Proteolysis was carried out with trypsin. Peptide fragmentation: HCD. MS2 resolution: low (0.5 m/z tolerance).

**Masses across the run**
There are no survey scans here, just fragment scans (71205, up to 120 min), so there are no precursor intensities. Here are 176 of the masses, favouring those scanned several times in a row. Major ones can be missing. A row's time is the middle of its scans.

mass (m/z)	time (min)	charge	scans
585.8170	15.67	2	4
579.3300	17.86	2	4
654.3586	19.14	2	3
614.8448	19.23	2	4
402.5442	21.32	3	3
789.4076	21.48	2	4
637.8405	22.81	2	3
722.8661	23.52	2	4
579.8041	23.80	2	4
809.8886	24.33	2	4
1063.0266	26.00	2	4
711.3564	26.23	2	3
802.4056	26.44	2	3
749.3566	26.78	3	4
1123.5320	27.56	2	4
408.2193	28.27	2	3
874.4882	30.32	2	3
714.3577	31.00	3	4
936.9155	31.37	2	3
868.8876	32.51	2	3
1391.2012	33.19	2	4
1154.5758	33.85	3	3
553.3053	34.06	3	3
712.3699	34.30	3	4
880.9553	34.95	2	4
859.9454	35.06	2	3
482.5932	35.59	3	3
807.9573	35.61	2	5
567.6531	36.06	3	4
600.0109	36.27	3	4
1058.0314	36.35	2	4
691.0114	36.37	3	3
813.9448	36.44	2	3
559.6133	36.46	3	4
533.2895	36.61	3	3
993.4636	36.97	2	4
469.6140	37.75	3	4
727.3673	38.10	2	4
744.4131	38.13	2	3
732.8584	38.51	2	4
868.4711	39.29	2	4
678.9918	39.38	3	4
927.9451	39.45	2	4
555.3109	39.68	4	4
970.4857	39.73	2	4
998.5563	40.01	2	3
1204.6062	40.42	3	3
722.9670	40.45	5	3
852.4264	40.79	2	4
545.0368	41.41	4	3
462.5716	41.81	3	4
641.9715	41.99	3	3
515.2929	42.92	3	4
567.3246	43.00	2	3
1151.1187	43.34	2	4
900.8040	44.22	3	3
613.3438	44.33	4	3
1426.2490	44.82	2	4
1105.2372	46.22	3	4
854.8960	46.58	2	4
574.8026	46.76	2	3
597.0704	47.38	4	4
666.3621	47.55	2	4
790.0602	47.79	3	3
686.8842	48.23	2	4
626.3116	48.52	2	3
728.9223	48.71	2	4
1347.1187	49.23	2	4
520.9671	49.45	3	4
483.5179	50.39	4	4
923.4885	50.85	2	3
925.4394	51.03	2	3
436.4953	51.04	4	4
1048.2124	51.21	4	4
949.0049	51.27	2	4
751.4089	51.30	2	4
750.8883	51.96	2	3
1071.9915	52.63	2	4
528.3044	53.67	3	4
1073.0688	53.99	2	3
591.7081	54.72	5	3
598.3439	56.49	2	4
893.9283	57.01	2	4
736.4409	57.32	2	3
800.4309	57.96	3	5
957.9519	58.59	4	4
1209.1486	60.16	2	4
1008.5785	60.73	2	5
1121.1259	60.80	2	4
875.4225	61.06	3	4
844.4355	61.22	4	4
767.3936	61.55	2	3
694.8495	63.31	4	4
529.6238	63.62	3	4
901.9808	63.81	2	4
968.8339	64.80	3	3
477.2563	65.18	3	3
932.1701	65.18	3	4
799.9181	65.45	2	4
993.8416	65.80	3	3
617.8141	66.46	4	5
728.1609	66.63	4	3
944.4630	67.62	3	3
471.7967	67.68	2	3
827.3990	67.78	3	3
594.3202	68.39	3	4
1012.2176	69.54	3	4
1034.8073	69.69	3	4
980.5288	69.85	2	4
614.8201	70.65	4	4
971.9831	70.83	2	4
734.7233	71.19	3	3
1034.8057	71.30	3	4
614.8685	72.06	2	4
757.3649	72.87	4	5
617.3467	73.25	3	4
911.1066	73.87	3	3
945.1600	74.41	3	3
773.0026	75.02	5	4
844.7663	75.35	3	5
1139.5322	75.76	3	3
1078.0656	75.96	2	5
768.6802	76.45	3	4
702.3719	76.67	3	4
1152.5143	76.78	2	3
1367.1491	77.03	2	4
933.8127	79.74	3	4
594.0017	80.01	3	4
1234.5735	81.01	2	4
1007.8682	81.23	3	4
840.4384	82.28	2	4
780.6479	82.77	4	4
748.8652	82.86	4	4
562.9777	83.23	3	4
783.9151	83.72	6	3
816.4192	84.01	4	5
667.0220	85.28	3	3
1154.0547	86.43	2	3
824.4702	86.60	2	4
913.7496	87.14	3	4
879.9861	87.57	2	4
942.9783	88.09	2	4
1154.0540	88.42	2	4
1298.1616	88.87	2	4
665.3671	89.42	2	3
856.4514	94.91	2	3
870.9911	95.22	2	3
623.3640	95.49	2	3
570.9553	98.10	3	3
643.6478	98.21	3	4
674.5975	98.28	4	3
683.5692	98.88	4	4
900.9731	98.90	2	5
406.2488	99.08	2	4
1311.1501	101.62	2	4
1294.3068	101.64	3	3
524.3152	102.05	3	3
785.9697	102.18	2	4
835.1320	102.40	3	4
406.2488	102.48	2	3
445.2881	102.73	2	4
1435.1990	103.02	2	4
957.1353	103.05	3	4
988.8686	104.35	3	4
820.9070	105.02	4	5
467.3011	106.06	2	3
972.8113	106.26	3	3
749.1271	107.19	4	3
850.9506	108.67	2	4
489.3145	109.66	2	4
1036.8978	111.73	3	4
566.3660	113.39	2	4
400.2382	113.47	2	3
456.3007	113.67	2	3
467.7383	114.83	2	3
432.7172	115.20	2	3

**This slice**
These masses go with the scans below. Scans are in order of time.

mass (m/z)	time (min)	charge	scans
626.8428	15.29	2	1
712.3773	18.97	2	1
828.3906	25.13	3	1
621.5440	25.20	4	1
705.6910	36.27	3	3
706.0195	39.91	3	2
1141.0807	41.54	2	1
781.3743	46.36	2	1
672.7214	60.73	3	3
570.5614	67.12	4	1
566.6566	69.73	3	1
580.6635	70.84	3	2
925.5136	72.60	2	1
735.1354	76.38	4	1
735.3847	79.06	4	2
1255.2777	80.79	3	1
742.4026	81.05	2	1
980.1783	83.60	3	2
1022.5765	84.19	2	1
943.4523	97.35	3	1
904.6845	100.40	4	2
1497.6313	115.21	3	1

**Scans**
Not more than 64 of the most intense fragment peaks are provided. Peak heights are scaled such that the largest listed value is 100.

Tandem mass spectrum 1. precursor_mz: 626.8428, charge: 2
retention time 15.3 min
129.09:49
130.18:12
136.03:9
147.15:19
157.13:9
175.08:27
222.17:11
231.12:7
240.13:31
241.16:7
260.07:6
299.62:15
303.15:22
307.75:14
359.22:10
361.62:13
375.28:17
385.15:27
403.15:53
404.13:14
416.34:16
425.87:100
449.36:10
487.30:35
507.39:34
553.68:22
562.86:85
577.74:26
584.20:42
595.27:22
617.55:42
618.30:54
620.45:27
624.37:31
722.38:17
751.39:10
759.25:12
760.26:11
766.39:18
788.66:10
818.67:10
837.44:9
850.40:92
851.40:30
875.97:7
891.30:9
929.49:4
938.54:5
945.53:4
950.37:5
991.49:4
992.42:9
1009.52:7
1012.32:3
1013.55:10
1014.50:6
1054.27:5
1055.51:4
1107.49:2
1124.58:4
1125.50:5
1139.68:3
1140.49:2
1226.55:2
Putative IDs:
#1 (pyro)-QKYPEHAIRK [0.99]
Peak annotations: {"425.87": "y(7)^2", "850.40": "y(7)", "618.30": "prec-H2O^2", "403.15": "b(3)", "129.09": "y(1)-H2O", "487.30": "y(4)", "507.39": "y(8)^2", "240.13": "b(2)", "624.37": "y(5)", "851.40": "y(7) 13C", "385.15": "b(3)-H2O", "303.15": "y(2)", "147.15": "y(1)", "766.39": "b(6)", "375.28": "a(3)", "416.34": "y(3)", "404.13": "b(3) 13C", "222.17": "b(2)-H2O", "1013.55": "y(8)", "136.03": "immonium Y", "837.44": "b(7)", "1014.50": "y(8) 13C", "950.37": "b(8)", "1124.58": "y(9)-NH3"}

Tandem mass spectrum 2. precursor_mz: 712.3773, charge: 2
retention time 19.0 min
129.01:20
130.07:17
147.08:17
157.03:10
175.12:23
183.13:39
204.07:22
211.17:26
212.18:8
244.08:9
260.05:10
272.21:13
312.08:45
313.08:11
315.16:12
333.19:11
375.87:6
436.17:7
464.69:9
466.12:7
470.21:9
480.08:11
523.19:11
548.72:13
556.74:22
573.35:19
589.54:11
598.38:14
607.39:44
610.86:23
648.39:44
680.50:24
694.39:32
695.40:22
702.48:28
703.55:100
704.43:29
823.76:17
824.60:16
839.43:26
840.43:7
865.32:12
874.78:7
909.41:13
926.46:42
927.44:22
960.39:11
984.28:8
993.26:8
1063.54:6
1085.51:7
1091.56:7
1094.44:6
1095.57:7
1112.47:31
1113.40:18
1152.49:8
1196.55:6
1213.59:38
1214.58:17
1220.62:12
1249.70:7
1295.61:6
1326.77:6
Putative IDs:
#1 PLTWSHNRVEGK [0.99]
Peak annotations: {"703.55": "prec-H2O^2", "312.08": "b(3)", "607.39": "y(10)^2", "926.46": "y(8)", "183.13": "a(2)", "1213.59": "y(10)", "694.39": "a(6)", "1112.47": "y(9)", "702.48": "y(6)", "839.43": "y(7)", "211.17": "b(2)", "610.86": "b(10)^2", "556.74": "y(9)^2", "204.07": "y(2)", "927.44": "y(8) 13C", "129.01": "y(1)-H2O", "1113.40": "y(9) 13C", "147.08": "y(1)", "1214.58": "y(10) 13C", "909.41": "y(8)-NH3", "315.16": "y(3)-H2O", "1220.62": "b(10)", "333.19": "y(3)", "470.21": "a(4)", "840.43": "y(7) 13C", "1091.56": "b(9)", "1095.57": "y(9)-NH3", "1249.70": "a(11)", "1326.77": "y(11)", "1063.54": "a(9)", "1196.55": "y(10)-NH3", "1094.44": "y(9)-H2O"}

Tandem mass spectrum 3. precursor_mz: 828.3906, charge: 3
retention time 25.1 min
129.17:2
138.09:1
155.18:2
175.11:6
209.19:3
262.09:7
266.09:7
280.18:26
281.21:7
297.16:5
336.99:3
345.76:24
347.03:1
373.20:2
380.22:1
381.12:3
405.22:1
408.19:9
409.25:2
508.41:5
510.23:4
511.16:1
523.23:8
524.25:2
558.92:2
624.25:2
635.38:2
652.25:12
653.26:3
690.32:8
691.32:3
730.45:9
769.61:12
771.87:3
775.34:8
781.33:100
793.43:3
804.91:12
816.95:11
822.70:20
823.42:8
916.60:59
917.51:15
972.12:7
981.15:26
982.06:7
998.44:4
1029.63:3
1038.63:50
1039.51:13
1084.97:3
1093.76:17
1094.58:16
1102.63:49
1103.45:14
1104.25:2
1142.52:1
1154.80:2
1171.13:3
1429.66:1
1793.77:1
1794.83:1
Putative IDs:
#1 AAHQDEPQFGAQSTPLDERTER [0.99]
Peak annotations: {"781.33": "y(20)^3", "916.60": "y(16)^2", "1038.63": "y(18)^2", "1102.63": "y(19)^2", "981.15": "y(17)^2", "280.18": "b(3)", "345.76": "y(5)^2", "822.70": "prec-H2O^3", "1093.76": "y(19)-H2O^2", "804.91": "y(21)^3", "652.25": "b(6)", "408.19": "b(4)", "730.45": "y(13)^2", "690.32": "y(5)", "523.23": "b(5)", "972.12": "y(17)-H2O^2", "175.11": "y(1)", "508.41": "y(8)^2", "998.44": "y(8)-NH3", "1171.13": "y(20)^2", "1029.63": "y(18)-H2O^2", "653.26": "b(6) 13C", "691.32": "y(5) 13C", "624.25": "a(6)", "524.25": "b(5) 13C", "409.25": "b(4) 13C", "405.22": "y(3)", "1793.77": "b(17)", "1794.83": "b(17) 13C"}

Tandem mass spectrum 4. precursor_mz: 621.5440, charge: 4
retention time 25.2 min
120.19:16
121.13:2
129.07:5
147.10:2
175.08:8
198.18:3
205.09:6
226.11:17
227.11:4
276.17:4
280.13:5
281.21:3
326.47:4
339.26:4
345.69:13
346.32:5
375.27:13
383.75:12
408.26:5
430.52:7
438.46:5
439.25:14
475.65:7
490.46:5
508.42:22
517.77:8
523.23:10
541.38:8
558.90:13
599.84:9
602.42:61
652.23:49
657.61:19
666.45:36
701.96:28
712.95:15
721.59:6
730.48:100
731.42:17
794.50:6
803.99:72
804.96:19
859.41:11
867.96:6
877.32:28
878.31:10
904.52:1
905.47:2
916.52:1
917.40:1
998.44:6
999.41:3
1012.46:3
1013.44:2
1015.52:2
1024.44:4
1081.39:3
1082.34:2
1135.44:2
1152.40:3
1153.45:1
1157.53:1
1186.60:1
The same neutral mass as scan 3, at another charge and at about the same time. Shared peaks include scan 3's b(3), b(4), b(5), b(6), y(1), y(5)^2, y(8)^2 and y(13)^2.
Putative IDs:
#1 AAHQDEPQFGAQSTPLDERTER [0.99]
Peak annotations: {"730.48": "y(13)^2", "803.99": "y(14)^2", "602.42": "y(10)^2", "652.23": "b(6)", "666.45": "y(11)^2", "701.96": "y(12)^2", "877.32": "b(8)", "508.42": "y(8)^2", "120.19": "immonium F", "439.25": "b(8)^2", "558.90": "y(9)^2", "375.27": "b(7)^2", "345.69": "y(5)^2", "523.23": "b(5)", "878.31": "b(8) 13C", "541.38": "b(10)^2", "175.08": "y(1)", "867.96": "y(15)^2", "998.44": "y(8)-NH3", "408.26": "b(4)", "280.13": "b(3)", "1024.44": "b(9)", "1081.39": "b(10)", "999.41": "y(8)-NH3 13C", "1152.40": "b(11)", "1082.34": "b(10) 13C", "1015.52": "y(8)", "1153.45": "b(11) 13C"}

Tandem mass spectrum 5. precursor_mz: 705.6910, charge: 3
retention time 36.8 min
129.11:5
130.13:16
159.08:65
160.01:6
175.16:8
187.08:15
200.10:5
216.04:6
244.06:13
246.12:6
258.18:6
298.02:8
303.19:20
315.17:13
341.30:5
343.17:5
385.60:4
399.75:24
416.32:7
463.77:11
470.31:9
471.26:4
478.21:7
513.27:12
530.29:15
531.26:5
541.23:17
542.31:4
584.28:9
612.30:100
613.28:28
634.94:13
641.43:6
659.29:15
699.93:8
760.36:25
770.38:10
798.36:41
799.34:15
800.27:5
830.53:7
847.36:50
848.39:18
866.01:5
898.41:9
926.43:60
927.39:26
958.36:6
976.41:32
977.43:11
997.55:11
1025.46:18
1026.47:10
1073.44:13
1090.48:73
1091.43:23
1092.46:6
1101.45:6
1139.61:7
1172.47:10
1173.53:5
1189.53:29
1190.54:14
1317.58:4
Putative IDs:
#1 RIAEAAWQVNESTENIGAR [0.99]
Peak annotations: {"612.30": "b(6)", "1090.48": "y(10)", "159.08": "immonium W", "926.43": "b(8)", "847.36": "y(8)", "798.36": "b(7)", "976.41": "y(9)", "1189.53": "y(11)", "613.28": "b(6) 13C", "927.39": "b(8) 13C", "760.36": "y(7)", "399.75": "b(7)^2", "1091.43": "y(10) 13C", "303.19": "y(3)", "1025.46": "b(9)", "848.39": "y(8) 13C", "541.23": "b(5)", "799.34": "b(7) 13C", "659.29": "y(6)", "530.29": "y(5)", "1190.54": "y(11) 13C", "1073.44": "y(10)-NH3", "634.94": "b(11)^2", "463.77": "b(8)^2", "977.43": "y(9) 13C", "770.38": "a(7)", "1026.47": "b(9) 13C", "1172.47": "y(11)-NH3", "584.28": "a(6)", "470.31": "b(4)", "699.93": "prec-H2O^3", "175.16": "y(1)", "1139.61": "b(10)", "416.32": "y(4)", "246.12": "y(2)", "641.43": "y(6)-H2O", "958.36": "y(9)-H2O", "341.30": "b(3)", "1173.53": "y(11)-NH3 13C", "531.26": "y(5) 13C", "129.11": "a(1)", "542.31": "b(5) 13C", "1317.58": "y(12)"}

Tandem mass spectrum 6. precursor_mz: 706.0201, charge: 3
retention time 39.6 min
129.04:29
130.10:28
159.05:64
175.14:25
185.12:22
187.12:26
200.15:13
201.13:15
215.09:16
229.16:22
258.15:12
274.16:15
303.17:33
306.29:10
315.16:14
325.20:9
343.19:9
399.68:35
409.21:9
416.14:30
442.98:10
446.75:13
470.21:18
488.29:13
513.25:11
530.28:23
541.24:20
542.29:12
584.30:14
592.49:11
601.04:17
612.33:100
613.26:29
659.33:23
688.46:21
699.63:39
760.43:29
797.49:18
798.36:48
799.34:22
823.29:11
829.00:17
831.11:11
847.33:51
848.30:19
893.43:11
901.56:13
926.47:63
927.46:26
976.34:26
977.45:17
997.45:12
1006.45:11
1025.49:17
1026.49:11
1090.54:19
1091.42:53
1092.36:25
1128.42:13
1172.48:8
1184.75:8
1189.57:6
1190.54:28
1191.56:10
Relative to scan 5, the neutral mass is about 0.99 Da heavier. The peaks in common include that scan's y(1), y(3), y(4), y(5), y(6), y(7), y(8) and y(9).
Putative IDs:
#1 RIAEAAWQVN(deam)ESTENIGAR [0.70]
#2 RIAEAAWQ(deam)VNESTENIGAR [0.15]
#3 RIAEAAWQVNESTENIGAR isolated at M+1 [0.05]
Peak annotations, taking the likeliest candidate: {"612.33": "b(6)", "159.05": "immonium W", "926.47": "b(8)", "1091.42": "y(10)", "847.33": "y(8)", "798.36": "b(7)", "399.68": "b(7)^2", "303.17": "y(3)", "416.14": "y(4)", "613.26": "b(6) 13C", "760.43": "y(7)", "129.04": "a(1)", "1190.54": "y(11)", "927.46": "b(8) 13C", "976.34": "y(9)", "175.14": "y(1)", "1092.36": "y(10) 13C", "659.33": "y(6)", "530.28": "y(5)", "799.34": "b(7) 13C", "541.24": "b(5)", "848.30": "y(8) 13C", "470.21": "b(4)", "1025.49": "b(9)", "977.45": "y(9) 13C", "584.30": "a(6)", "1026.49": "b(9) 13C", "1191.56": "y(11) 13C", "1172.48": "y(11)-H2O"}

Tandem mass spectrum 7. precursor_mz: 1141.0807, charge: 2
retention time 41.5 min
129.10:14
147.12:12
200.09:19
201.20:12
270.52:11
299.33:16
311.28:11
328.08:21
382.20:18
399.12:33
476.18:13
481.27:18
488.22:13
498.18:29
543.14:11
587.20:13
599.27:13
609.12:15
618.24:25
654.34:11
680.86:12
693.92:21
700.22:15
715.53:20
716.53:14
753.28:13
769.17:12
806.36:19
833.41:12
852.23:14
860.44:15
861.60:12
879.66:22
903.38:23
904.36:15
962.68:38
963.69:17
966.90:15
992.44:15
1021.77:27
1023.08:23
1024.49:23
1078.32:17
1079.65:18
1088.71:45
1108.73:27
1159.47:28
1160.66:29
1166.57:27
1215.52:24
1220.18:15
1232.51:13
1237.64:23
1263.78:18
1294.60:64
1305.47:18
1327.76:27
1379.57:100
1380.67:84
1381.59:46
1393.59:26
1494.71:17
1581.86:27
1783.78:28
Putative IDs:
#1 AQQAVTTSTVGASSSVSTAAESLK [0.99]
Peak annotations: {"1294.60": "y(14)", "399.12": "b(4)", "498.18": "b(5)", "1783.78": "y(19)", "1581.86": "y(17)", "1166.57": "y(12)", "1393.59": "y(15)", "618.24": "y(6)", "1237.64": "y(13)", "328.08": "b(3)", "806.36": "y(8)", "200.09": "b(2)", "481.27": "b(5)-NH3", "382.20": "b(4)-NH3", "1494.71": "y(16)", "992.44": "y(10)", "860.44": "a(9)", "700.22": "b(7)", "129.10": "y(1)-H2O", "599.27": "b(6)", "476.18": "y(4)", "147.12": "y(1)"}

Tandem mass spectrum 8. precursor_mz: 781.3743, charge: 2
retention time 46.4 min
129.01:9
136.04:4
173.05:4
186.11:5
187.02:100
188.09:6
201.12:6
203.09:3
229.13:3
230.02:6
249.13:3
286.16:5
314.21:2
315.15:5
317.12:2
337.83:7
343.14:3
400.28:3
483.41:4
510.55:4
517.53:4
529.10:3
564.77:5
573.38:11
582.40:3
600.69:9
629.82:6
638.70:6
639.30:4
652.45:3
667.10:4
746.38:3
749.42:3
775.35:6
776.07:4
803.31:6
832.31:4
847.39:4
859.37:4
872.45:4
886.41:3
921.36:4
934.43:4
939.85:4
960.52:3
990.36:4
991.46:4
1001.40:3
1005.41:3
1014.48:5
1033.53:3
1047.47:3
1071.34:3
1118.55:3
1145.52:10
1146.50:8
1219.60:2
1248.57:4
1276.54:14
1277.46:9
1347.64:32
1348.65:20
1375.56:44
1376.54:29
Putative IDs:
#1 GGDLGEFRQGQMVPA [0.99]
Peak annotations: {"187.02": "y(2)", "1375.56": "b(13)", "1347.64": "a(13)", "1376.54": "b(13) 13C", "1276.54": "b(12)", "1145.52": "b(11)", "1277.46": "b(12) 13C", "1146.50": "b(11) 13C", "230.02": "b(3)", "286.16": "y(3)", "315.15": "a(4)", "1248.57": "a(12)", "832.31": "b(8)", "1033.53": "y(9)", "960.52": "b(9)", "529.10": "b(6)", "886.41": "y(8)", "343.14": "b(4)", "1219.60": "y(11)"}

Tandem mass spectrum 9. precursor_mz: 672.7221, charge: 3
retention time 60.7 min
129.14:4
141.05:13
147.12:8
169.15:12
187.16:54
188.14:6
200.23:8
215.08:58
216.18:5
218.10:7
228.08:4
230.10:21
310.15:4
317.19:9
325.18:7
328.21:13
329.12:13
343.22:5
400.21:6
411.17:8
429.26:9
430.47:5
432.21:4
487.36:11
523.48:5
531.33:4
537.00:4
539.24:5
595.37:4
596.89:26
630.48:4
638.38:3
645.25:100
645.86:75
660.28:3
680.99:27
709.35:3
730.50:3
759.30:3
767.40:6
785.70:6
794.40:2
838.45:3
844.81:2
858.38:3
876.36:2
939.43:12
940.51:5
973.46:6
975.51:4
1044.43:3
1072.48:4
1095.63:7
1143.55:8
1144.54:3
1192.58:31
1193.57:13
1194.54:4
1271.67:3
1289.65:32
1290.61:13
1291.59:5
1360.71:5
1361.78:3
Putative IDs:
#1 TLLTQVAPPGVTAHVVDVAK [0.99]
Peak annotations: {"645.25": "y(13)^2", "215.08": "b(2)", "187.16": "a(2)", "1289.65": "y(13)", "1192.58": "y(12)", "680.99": "y(14)^2", "596.89": "y(12)^2", "1290.61": "y(13) 13C", "1193.57": "y(12) 13C", "328.21": "b(3)", "939.43": "y(9)", "487.36": "y(15)^3", "317.19": "y(3)", "429.26": "b(4)", "411.17": "b(4)-H2O", "147.12": "y(1)", "218.10": "y(2)", "1095.63": "y(11)", "767.40": "y(7)", "1360.71": "y(14)", "940.51": "y(9) 13C", "531.33": "y(5)", "129.14": "y(1)-H2O", "432.21": "y(4)", "630.48": "y(6)", "310.15": "b(3)-H2O", "638.38": "b(6)-H2O", "1361.78": "y(14) 13C", "730.50": "y(15)^2", "838.45": "y(8)", "709.35": "b(7)-H2O", "1271.67": "y(13)-H2O", "794.40": "y(16)^2"}

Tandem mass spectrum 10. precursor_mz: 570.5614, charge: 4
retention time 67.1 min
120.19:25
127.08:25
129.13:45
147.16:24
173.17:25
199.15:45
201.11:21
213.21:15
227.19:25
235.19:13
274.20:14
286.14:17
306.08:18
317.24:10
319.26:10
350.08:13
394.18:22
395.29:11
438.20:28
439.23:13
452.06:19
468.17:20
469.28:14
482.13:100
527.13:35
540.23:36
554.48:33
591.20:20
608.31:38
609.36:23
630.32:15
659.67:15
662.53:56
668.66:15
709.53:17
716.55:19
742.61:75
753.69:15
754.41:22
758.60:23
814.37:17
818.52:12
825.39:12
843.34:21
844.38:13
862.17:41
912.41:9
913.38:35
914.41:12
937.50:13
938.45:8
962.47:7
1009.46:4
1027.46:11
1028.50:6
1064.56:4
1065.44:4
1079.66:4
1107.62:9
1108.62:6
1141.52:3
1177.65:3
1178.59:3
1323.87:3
Putative IDs:
#1 LGDASLSEGLEQHLLGLKVGDK [0.90]
Peak annotations: {"129.13": "y(1)-H2O", "862.17": "y(16)^2", "147.16": "y(1)", "754.41": "y(14)^2", "716.55": "y(7) or y(13)-H2O^2", "286.14": "b(3)", "818.52": "y(15)^2", "319.26": "y(3)", "962.47": "y(18)^2", "1009.46": "b(20)^2", "1079.66": "y(10)"}

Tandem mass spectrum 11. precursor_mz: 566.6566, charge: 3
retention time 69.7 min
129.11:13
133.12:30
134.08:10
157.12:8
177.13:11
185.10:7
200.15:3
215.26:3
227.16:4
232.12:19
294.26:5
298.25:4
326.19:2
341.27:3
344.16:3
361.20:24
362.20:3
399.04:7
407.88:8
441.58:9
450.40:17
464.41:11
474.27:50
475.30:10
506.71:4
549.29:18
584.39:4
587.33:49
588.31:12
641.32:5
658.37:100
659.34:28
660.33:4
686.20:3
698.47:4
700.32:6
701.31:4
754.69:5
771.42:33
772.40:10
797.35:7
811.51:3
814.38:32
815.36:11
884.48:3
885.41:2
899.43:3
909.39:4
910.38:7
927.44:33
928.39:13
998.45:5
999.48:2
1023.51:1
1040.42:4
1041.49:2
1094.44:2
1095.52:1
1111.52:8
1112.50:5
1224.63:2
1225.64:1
Putative IDs:
#1 LKGNTGENLLALLEGR [0.98]
Peak annotations: {"658.37": "y(6)", "474.27": "y(4)", "587.33": "y(5)", "927.44": "b(9)", "771.42": "y(7)", "814.38": "b(8)", "659.34": "y(6) 13C", "361.20": "y(3)", "232.12": "y(2)", "928.39": "b(9) 13C", "588.31": "y(5) 13C", "815.36": "b(8) 13C", "464.41": "b(9)^2", "475.30": "y(4) 13C", "772.40": "y(7) 13C", "1111.52": "b(11)", "157.12": "y(1)-H2O", "407.88": "b(8)^2", "797.35": "b(8)-NH3", "998.45": "y(9)", "641.32": "y(6)-NH3", "1112.50": "b(11) 13C", "294.26": "y(5)^2", "1040.42": "b(10)", "362.20": "y(3) 13C", "344.16": "y(3)-NH3", "884.48": "y(8)", "999.48": "y(9) 13C", "1041.49": "b(10) 13C", "1224.63": "b(12)", "1225.64": "b(12) 13C", "1023.51": "b(10)-NH3"}

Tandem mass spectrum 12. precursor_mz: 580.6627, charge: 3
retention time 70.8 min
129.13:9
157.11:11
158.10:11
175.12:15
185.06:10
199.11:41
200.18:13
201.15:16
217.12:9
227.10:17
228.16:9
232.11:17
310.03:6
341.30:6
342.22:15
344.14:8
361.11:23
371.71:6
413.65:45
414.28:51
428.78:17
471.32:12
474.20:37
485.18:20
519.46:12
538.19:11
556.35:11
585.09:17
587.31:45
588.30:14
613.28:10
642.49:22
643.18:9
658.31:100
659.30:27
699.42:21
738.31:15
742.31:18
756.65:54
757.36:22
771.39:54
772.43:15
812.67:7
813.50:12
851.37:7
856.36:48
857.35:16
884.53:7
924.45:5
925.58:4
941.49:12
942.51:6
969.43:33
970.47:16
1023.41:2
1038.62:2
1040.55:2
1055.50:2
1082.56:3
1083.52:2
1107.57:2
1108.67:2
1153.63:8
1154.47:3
Against scan 11, this peptide measures about 42.02 Da heavier. Recurring here: scan 11's y(2), y(3), y(4), y(5), y(6), y(7) and y(8). Moved by the same mass, divided by the ion's charge: that scan's b(8) to 856.36, b(8)^2 to 428.78, b(9) to 969.43, b(9)^2 to 485.18, b(10) to 1082.56.
Putative IDs:
#1 (ac)-LKGNTGENLLALLEGR [0.75]
Peak annotations: {"658.31": "y(6)", "771.39": "y(7)", "856.36": "b(8)", "587.31": "y(5)", "474.20": "y(4)", "969.43": "b(9)", "659.30": "y(6) 13C", "361.11": "y(3)", "485.18": "b(9)^2", "742.31": "b(7)", "232.11": "y(2)", "428.78": "b(8)^2", "857.35": "b(8) 13C", "970.47": "b(9) 13C", "772.43": "y(7) 13C", "175.12": "y(1)", "588.30": "y(5) 13C", "158.10": "y(1)-NH3", "538.19": "b(5)-H2O", "556.35": "b(5)", "157.11": "y(1)-H2O", "613.28": "b(6)", "643.18": "y(12)^2", "344.14": "y(3)-NH3", "1153.63": "b(11)", "884.53": "y(8)", "371.71": "b(7)^2", "341.30": "b(3)", "1154.47": "b(11) 13C", "1082.56": "b(10)", "1083.52": "b(10) 13C"}

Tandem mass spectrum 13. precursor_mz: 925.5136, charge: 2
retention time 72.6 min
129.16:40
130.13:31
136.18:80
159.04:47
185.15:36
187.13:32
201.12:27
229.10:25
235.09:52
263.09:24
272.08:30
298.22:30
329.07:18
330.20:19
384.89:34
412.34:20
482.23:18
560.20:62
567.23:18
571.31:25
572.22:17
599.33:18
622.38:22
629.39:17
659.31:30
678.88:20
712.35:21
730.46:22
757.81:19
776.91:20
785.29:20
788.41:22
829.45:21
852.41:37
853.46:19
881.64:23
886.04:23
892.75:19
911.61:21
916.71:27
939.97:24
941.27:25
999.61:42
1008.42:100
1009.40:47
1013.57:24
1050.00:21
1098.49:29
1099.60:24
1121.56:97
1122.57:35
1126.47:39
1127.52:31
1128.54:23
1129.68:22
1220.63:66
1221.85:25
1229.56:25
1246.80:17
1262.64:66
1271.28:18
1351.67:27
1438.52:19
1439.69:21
Putative IDs:
#1 ALLNSMVIGVTEGFTK(ac)K [0.80]
Peak annotations: {"1008.42": "y(9)", "1121.56": "y(10)", "1220.63": "y(11)", "1009.40": "y(9) 13C", "852.41": "y(7)", "185.15": "b(2)", "1122.57": "y(10) 13C", "298.22": "b(3)", "1351.67": "y(12)", "916.71": "prec-H2O^2", "1099.60": "b(11)", "622.38": "y(5)", "712.35": "b(7)-NH3", "776.91": "y(14)^2", "412.34": "b(4)", "853.46": "y(7) 13C", "482.23": "b(5)-NH3"}

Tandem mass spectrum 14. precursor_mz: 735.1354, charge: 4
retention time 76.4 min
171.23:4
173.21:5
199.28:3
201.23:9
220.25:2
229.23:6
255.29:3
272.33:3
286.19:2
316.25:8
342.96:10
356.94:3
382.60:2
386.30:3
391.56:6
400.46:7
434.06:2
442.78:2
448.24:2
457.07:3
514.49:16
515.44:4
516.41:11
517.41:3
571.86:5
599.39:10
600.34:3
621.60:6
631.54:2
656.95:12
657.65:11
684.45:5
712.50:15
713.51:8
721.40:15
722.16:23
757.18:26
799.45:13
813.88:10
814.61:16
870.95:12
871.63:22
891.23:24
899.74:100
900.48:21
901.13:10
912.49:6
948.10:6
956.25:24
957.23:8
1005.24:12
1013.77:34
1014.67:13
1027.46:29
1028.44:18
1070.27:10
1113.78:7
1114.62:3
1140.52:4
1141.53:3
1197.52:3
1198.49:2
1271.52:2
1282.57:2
Putative IDs:
#1 VNRDNISLDLGNNAEAVILREDMLPR [0.99]
Peak annotations: {"899.74": "y(16)^2", "1013.77": "y(18)^2", "1027.46": "b(9)", "757.18": "y(13)^2", "956.25": "y(17)^2", "1028.44": "b(9) 13C", "514.49": "b(9)^2", "721.40": "y(12)^2 or b(20)-NH3^3", "712.50": "b(6)", "799.45": "b(7)", "870.95": "y(15)^2", "516.41": "y(4)", "813.88": "y(14)^2 or b(15)^2", "1070.27": "y(19)^2", "599.39": "b(5)", "316.25": "y(5)^2", "1113.78": "y(20)^2", "400.46": "b(7)^2", "912.49": "b(8)", "621.60": "y(10)^2", "571.86": "y(9)^2", "684.45": "a(6)", "1140.52": "b(10)", "517.41": "y(4) 13C", "600.34": "b(5) 13C", "1197.52": "b(11)", "1141.53": "b(10) 13C", "255.29": "y(2)-NH3", "356.94": "b(6)^2", "272.33": "y(2)", "631.54": "y(5)", "1198.49": "b(11) 13C"}

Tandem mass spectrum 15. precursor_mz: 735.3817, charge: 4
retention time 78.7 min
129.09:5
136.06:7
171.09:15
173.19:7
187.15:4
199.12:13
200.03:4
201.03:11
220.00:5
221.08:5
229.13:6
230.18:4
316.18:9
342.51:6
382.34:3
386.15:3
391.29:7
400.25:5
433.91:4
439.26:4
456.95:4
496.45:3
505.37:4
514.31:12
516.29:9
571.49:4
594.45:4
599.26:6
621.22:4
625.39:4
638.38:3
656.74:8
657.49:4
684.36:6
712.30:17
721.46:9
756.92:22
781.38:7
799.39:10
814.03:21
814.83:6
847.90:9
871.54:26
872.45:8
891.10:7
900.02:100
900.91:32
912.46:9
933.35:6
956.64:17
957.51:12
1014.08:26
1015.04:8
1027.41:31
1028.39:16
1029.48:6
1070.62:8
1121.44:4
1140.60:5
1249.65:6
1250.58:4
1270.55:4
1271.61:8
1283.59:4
Compared with scan 14, the neutral mass is about 0.99 Da heavier. The peaks in common include that scan's b(10), y(4), y(5)^2, y(13)^2, y(16)^2, y(17)^2, y(18)^2 and y(19)^2.
Putative IDs:
#1 VNRDNISLDLGN(deam)NAEAVILREDMLPR [0.70]
#2 VNRDNISLDLGNN(deam)AEAVILREDMLPR [0.30]
The doubt is over which residue is modified.
Peak annotations, taking the likeliest candidate: {"900.02": "y(16)^2", "1027.41": "b(9)", "1014.08": "y(18)^2", "871.54": "y(15)^2", "756.92": "y(13)^2", "814.03": "y(14)^2 or b(15)^2", "956.64": "y(17)^2", "712.30": "b(6)", "1028.39": "b(9) 13C", "514.31": "b(9)^2", "799.39": "b(7)", "516.29": "y(4)", "316.18": "y(5)^2", "912.46": "b(8)", "1070.62": "y(19)^2", "781.38": "b(7)-H2O", "599.26": "b(5)", "684.36": "a(6)", "400.25": "b(7)^2", "1140.60": "b(10)"}

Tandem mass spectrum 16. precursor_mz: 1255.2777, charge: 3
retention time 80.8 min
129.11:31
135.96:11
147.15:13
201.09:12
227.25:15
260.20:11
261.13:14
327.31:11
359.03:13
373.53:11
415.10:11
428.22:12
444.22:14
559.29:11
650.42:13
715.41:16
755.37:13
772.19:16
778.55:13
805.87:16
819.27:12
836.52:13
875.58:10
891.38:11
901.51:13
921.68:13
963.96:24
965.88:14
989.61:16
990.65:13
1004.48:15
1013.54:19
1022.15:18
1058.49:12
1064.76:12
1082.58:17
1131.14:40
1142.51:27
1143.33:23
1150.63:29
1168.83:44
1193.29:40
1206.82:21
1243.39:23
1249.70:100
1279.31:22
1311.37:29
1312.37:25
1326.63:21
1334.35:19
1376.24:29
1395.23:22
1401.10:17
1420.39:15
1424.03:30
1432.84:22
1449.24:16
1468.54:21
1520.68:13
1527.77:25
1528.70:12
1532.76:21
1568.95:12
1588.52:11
Putative IDs:
#1 GEKEQQEAIEHIDEVQNEIDRLNEQASEEILK [0.90]
Peak annotations: {"1249.70": "prec-H2O^3", "1168.83": "b(30)^3", "1131.14": "b(29)^3", "1193.29": "y(30)^3", "129.11": "y(1)-H2O", "1376.24": "y(23)^2", "1142.51": "b(10)", "1527.77": "y(13)-NH3", "1143.33": "b(10) 13C", "1243.39": "y(21)^2", "1432.84": "y(24)^2", "1468.54": "y(25)^2", "1532.76": "y(26)^2", "1206.82": "b(31)^3", "1013.54": "b(9)", "989.61": "b(17)^2", "715.41": "y(12)^2", "444.22": "b(4)", "147.15": "y(1)", "1064.76": "y(18)^2", "1528.70": "y(13)-NH3 13C", "415.10": "b(7)^2", "260.20": "y(2)"}

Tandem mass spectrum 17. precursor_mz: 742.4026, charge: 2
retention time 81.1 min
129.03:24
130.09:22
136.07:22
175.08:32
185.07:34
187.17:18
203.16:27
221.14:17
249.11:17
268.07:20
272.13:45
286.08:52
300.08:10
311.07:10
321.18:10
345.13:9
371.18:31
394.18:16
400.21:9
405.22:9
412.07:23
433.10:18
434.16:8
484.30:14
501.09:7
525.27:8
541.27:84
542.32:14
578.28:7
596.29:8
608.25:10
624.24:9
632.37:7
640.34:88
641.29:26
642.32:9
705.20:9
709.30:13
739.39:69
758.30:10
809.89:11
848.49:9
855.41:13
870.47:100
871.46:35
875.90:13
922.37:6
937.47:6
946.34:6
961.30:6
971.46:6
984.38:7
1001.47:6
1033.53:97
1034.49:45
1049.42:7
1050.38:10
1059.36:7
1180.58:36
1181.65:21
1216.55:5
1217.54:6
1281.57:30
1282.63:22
Putative IDs:
#1 TTTFYMVVGIVPR [0.99]
Peak annotations: {"870.47": "y(8)", "1033.53": "y(9)", "640.34": "y(6)", "541.27": "y(5)", "739.39": "y(7)", "286.08": "b(3)-H2O", "272.13": "y(2)", "1034.49": "y(9) 13C", "1180.58": "y(10)", "871.46": "y(8) 13C", "185.07": "b(2)-H2O", "175.08": "y(1) or a(2)", "371.18": "y(3)", "1281.57": "y(11)", "203.16": "b(2)", "641.29": "y(6) 13C", "136.07": "immonium Y", "1282.63": "y(11) 13C", "1181.65": "y(10) 13C", "433.10": "b(4)-H2O", "542.32": "y(5) 13C", "484.30": "y(4)", "321.18": "y(6)^2", "596.29": "b(5)-H2O", "632.37": "y(11)-H2O^2"}

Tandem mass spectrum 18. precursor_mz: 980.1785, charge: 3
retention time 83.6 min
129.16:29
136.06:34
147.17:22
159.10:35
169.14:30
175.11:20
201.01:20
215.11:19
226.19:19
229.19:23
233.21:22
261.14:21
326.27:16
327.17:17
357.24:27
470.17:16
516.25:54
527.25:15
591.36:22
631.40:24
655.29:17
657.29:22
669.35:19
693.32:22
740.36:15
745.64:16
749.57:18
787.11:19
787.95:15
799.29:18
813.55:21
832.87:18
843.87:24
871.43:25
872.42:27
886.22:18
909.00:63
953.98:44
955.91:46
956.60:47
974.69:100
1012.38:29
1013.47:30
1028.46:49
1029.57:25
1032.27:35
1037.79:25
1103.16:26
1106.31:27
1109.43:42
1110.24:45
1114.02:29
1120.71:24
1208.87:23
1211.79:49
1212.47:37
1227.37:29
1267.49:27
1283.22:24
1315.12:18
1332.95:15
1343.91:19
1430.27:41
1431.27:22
Relative to scan 14, the neutral mass is about 1.00 Da heavier. Shared peaks include scan 14's b(6)^2, y(4), y(5), y(15)^2, y(18)^2 and y(20)^2.
Putative IDs:
#1 VN(deam)RDNISLDLGNNAEAVILREDMLPR [0.50]
#2 VNRDNISLDLGNNAEAVILREDMLPR isolated at M+1 [0.25]
Deamidation and a 13C precursor both add about 1 Da.
Peak annotations, taking the likeliest candidate: {"909.00": "y(24)^3", "516.25": "y(4)", "1028.46": "b(9)", "955.91": "y(17)^2 or b(18)^2", "1212.47": "b(22)^2", "1013.47": "y(18)^2", "1012.38": "b(19)^2 or y(8)-NH3", "1114.02": "y(20)^2", "1227.37": "y(22)^2", "357.24": "b(6)^2", "871.43": "y(15)^2", "631.40": "y(5)", "657.29": "b(12)^2 or y(11)^2", "175.11": "y(1)", "215.11": "b(2)", "749.57": "b(14)^2", "740.36": "b(14)-H2O^2"}

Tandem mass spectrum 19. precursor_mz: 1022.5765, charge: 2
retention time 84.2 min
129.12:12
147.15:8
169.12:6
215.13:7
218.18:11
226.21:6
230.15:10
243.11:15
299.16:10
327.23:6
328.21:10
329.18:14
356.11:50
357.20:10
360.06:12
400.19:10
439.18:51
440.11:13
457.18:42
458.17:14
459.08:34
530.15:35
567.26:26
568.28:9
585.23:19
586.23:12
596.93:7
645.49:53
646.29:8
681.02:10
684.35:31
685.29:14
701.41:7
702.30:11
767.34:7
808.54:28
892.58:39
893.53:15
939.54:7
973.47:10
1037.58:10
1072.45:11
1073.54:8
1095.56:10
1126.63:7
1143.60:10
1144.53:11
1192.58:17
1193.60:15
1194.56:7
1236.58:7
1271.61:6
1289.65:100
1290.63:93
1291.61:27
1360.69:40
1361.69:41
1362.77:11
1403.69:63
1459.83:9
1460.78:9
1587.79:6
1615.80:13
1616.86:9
Compared with scan 9, the neutral mass is about 27.99 Da heavier. Recurring here: scan 9's y(9), y(11), y(12), y(12)^2, y(13), y(13)^2, y(14) and y(14)^2. Moved by the same mass: scan 9's b(2) to 243.11, b(3) to 356.11, b(4) to 457.18.
Putative IDs:
#1 (fo)-TLLTQVAPPGVTAHVVDVAK [0.90]
Peak annotations: {"1289.65": "y(13)", "1290.63": "y(13) 13C", "645.49": "y(13)^2", "439.18": "b(4)-H2O", "356.11": "b(3)", "457.18": "b(4)", "1361.69": "y(14) 13C", "1360.69": "y(14)", "892.58": "y(18)-H2O^2", "684.35": "b(6)", "567.26": "b(5)-H2O", "585.23": "b(5)", "1192.58": "y(12)", "1193.60": "y(12) 13C", "243.11": "b(2)", "685.29": "b(6) 13C", "458.17": "b(4) 13C", "440.11": "b(4)-H2O 13C", "129.12": "y(1)-H2O", "218.18": "y(2)", "357.20": "b(3) 13C", "328.21": "a(3)", "681.02": "y(14)^2", "1095.56": "y(11)", "299.16": "y(3)-H2O", "1459.83": "y(15)", "1460.78": "y(15) 13C", "147.15": "y(1)", "215.13": "a(2)", "596.93": "y(12)^2", "767.34": "y(7)", "939.54": "y(9)", "1271.61": "y(13)-H2O", "1587.79": "y(16)"}

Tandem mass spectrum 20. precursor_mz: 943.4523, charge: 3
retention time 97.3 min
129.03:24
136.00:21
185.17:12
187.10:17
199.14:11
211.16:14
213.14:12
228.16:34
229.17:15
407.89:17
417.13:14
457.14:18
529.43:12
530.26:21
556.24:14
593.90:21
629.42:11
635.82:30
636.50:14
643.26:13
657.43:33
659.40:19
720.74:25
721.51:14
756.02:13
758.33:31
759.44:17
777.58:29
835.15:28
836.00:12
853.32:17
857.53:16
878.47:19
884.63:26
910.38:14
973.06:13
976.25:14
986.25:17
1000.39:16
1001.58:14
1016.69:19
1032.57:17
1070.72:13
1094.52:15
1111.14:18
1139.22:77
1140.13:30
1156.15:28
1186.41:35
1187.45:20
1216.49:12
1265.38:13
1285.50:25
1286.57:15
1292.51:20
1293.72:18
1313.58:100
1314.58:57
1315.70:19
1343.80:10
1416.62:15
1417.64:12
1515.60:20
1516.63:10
Putative IDs:
#1 LHNMEDLFGEVMVPTEEVVEIRGGQ [0.90]
Peak annotations: {"1313.58": "y(12)", "1314.58": "y(12) 13C", "1186.41": "b(10)", "657.43": "y(12)^2", "758.33": "y(7)", "1285.50": "b(11)", "129.03": "y(1)-H2O", "530.26": "y(5)", "593.90": "b(10)^2", "1187.45": "b(10) 13C", "1515.60": "b(13)", "659.40": "y(6)", "853.32": "b(7)", "986.25": "b(17)^2", "759.44": "y(7) 13C", "857.53": "b(15)^2 or y(8)", "1000.39": "b(8)", "1416.62": "b(12)", "1286.57": "b(11) 13C", "417.13": "y(4)", "643.26": "b(11)^2", "529.43": "b(9)^2", "1216.49": "y(11)", "1417.64": "b(12) 13C", "1516.63": "b(13) 13C"}

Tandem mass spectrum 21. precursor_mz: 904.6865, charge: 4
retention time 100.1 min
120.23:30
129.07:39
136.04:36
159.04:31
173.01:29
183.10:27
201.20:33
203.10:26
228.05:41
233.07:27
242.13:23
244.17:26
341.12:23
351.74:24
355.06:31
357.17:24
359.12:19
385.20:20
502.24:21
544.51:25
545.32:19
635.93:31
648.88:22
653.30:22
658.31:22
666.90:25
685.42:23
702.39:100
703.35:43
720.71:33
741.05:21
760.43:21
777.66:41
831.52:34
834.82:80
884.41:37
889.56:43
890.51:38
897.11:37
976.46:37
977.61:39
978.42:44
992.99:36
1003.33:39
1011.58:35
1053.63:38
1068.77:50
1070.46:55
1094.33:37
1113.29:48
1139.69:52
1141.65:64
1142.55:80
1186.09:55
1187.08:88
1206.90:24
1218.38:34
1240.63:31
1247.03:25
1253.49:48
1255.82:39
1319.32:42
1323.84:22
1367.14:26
Putative IDs:
#1 FMNLAFQHM(ox)ADTAERLNEFPEQFEPLFGLR isolated at M+1 [0.55]
#2 FMNLAFQHM(ox)ADTAERLN(deam)EFPEQFEPLFGLR [0.10]
Peak annotations, taking the likeliest candidate: {"702.39": "y(6)", "1068.77": "b(18)^2", "978.42": "y(8)", "703.35": "y(6) 13C", "1319.32": "b(22)^2", "831.52": "y(7)", "120.23": "immonium F", "173.01": "y(3)^2", "666.90": "y(11)^2", "351.74": "y(6)^2", "685.42": "y(6)-NH3"}

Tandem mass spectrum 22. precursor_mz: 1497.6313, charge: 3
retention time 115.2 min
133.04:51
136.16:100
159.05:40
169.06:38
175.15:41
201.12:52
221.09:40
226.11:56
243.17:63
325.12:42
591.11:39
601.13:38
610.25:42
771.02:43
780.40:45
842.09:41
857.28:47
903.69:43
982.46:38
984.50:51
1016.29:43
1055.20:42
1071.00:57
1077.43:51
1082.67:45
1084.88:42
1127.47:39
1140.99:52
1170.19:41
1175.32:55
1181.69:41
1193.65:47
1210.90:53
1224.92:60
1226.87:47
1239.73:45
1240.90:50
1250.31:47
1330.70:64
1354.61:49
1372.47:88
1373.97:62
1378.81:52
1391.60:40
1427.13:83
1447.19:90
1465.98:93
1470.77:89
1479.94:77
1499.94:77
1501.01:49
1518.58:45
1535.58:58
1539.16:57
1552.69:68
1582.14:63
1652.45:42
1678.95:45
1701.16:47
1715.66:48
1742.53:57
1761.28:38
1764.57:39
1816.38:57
Putative IDs: unidentified

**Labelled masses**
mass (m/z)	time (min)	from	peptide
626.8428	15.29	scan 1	(pyro)-QKYPEHAIRK
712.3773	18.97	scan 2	PLTWSHNRVEGK
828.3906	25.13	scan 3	AAHQDEPQFGAQSTPLDERTER
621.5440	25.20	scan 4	AAHQDEPQFGAQSTPLDERTER
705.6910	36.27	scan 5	RIAEAAWQVNESTENIGAR
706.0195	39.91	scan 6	RIAEAAWQVN(deam)ESTENIGAR (modification uncertain)
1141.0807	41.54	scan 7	AQQAVTTSTVGASSSVSTAAESLK
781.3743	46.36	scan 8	GGDLGEFRQGQMVPA
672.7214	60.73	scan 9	TLLTQVAPPGVTAHVVDVAK
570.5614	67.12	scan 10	LGDASLSEGLEQHLLGLKVGDK
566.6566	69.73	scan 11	LKGNTGENLLALLEGR
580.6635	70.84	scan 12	(ac)-LKGNTGENLLALLEGR (uncertain)
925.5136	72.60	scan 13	ALLNSMVIGVTEGFTK(ac)K (uncertain)
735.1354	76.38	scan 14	VNRDNISLDLGNNAEAVILREDMLPR
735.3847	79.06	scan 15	VNRDNISLDLGN(deam)NAEAVILREDMLPR (site uncertain)
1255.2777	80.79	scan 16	GEKEQQEAIEHIDEVQNEIDRLNEQASEEILK
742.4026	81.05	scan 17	TTTFYMVVGIVPR
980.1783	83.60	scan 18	VN(deam)RDNISLDLGNNAEAVILREDMLPR (uncertain)
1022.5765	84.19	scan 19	(fo)-TLLTQVAPPGVTAHVVDVAK
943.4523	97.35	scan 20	LHNMEDLFGEVMVPTEEVVEIRGGQ
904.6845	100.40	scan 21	FMNLAFQHM(ox)ADTAERLNEFPEQFEPLFGLR isolated at M+1 (uncertain)
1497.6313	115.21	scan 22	unknown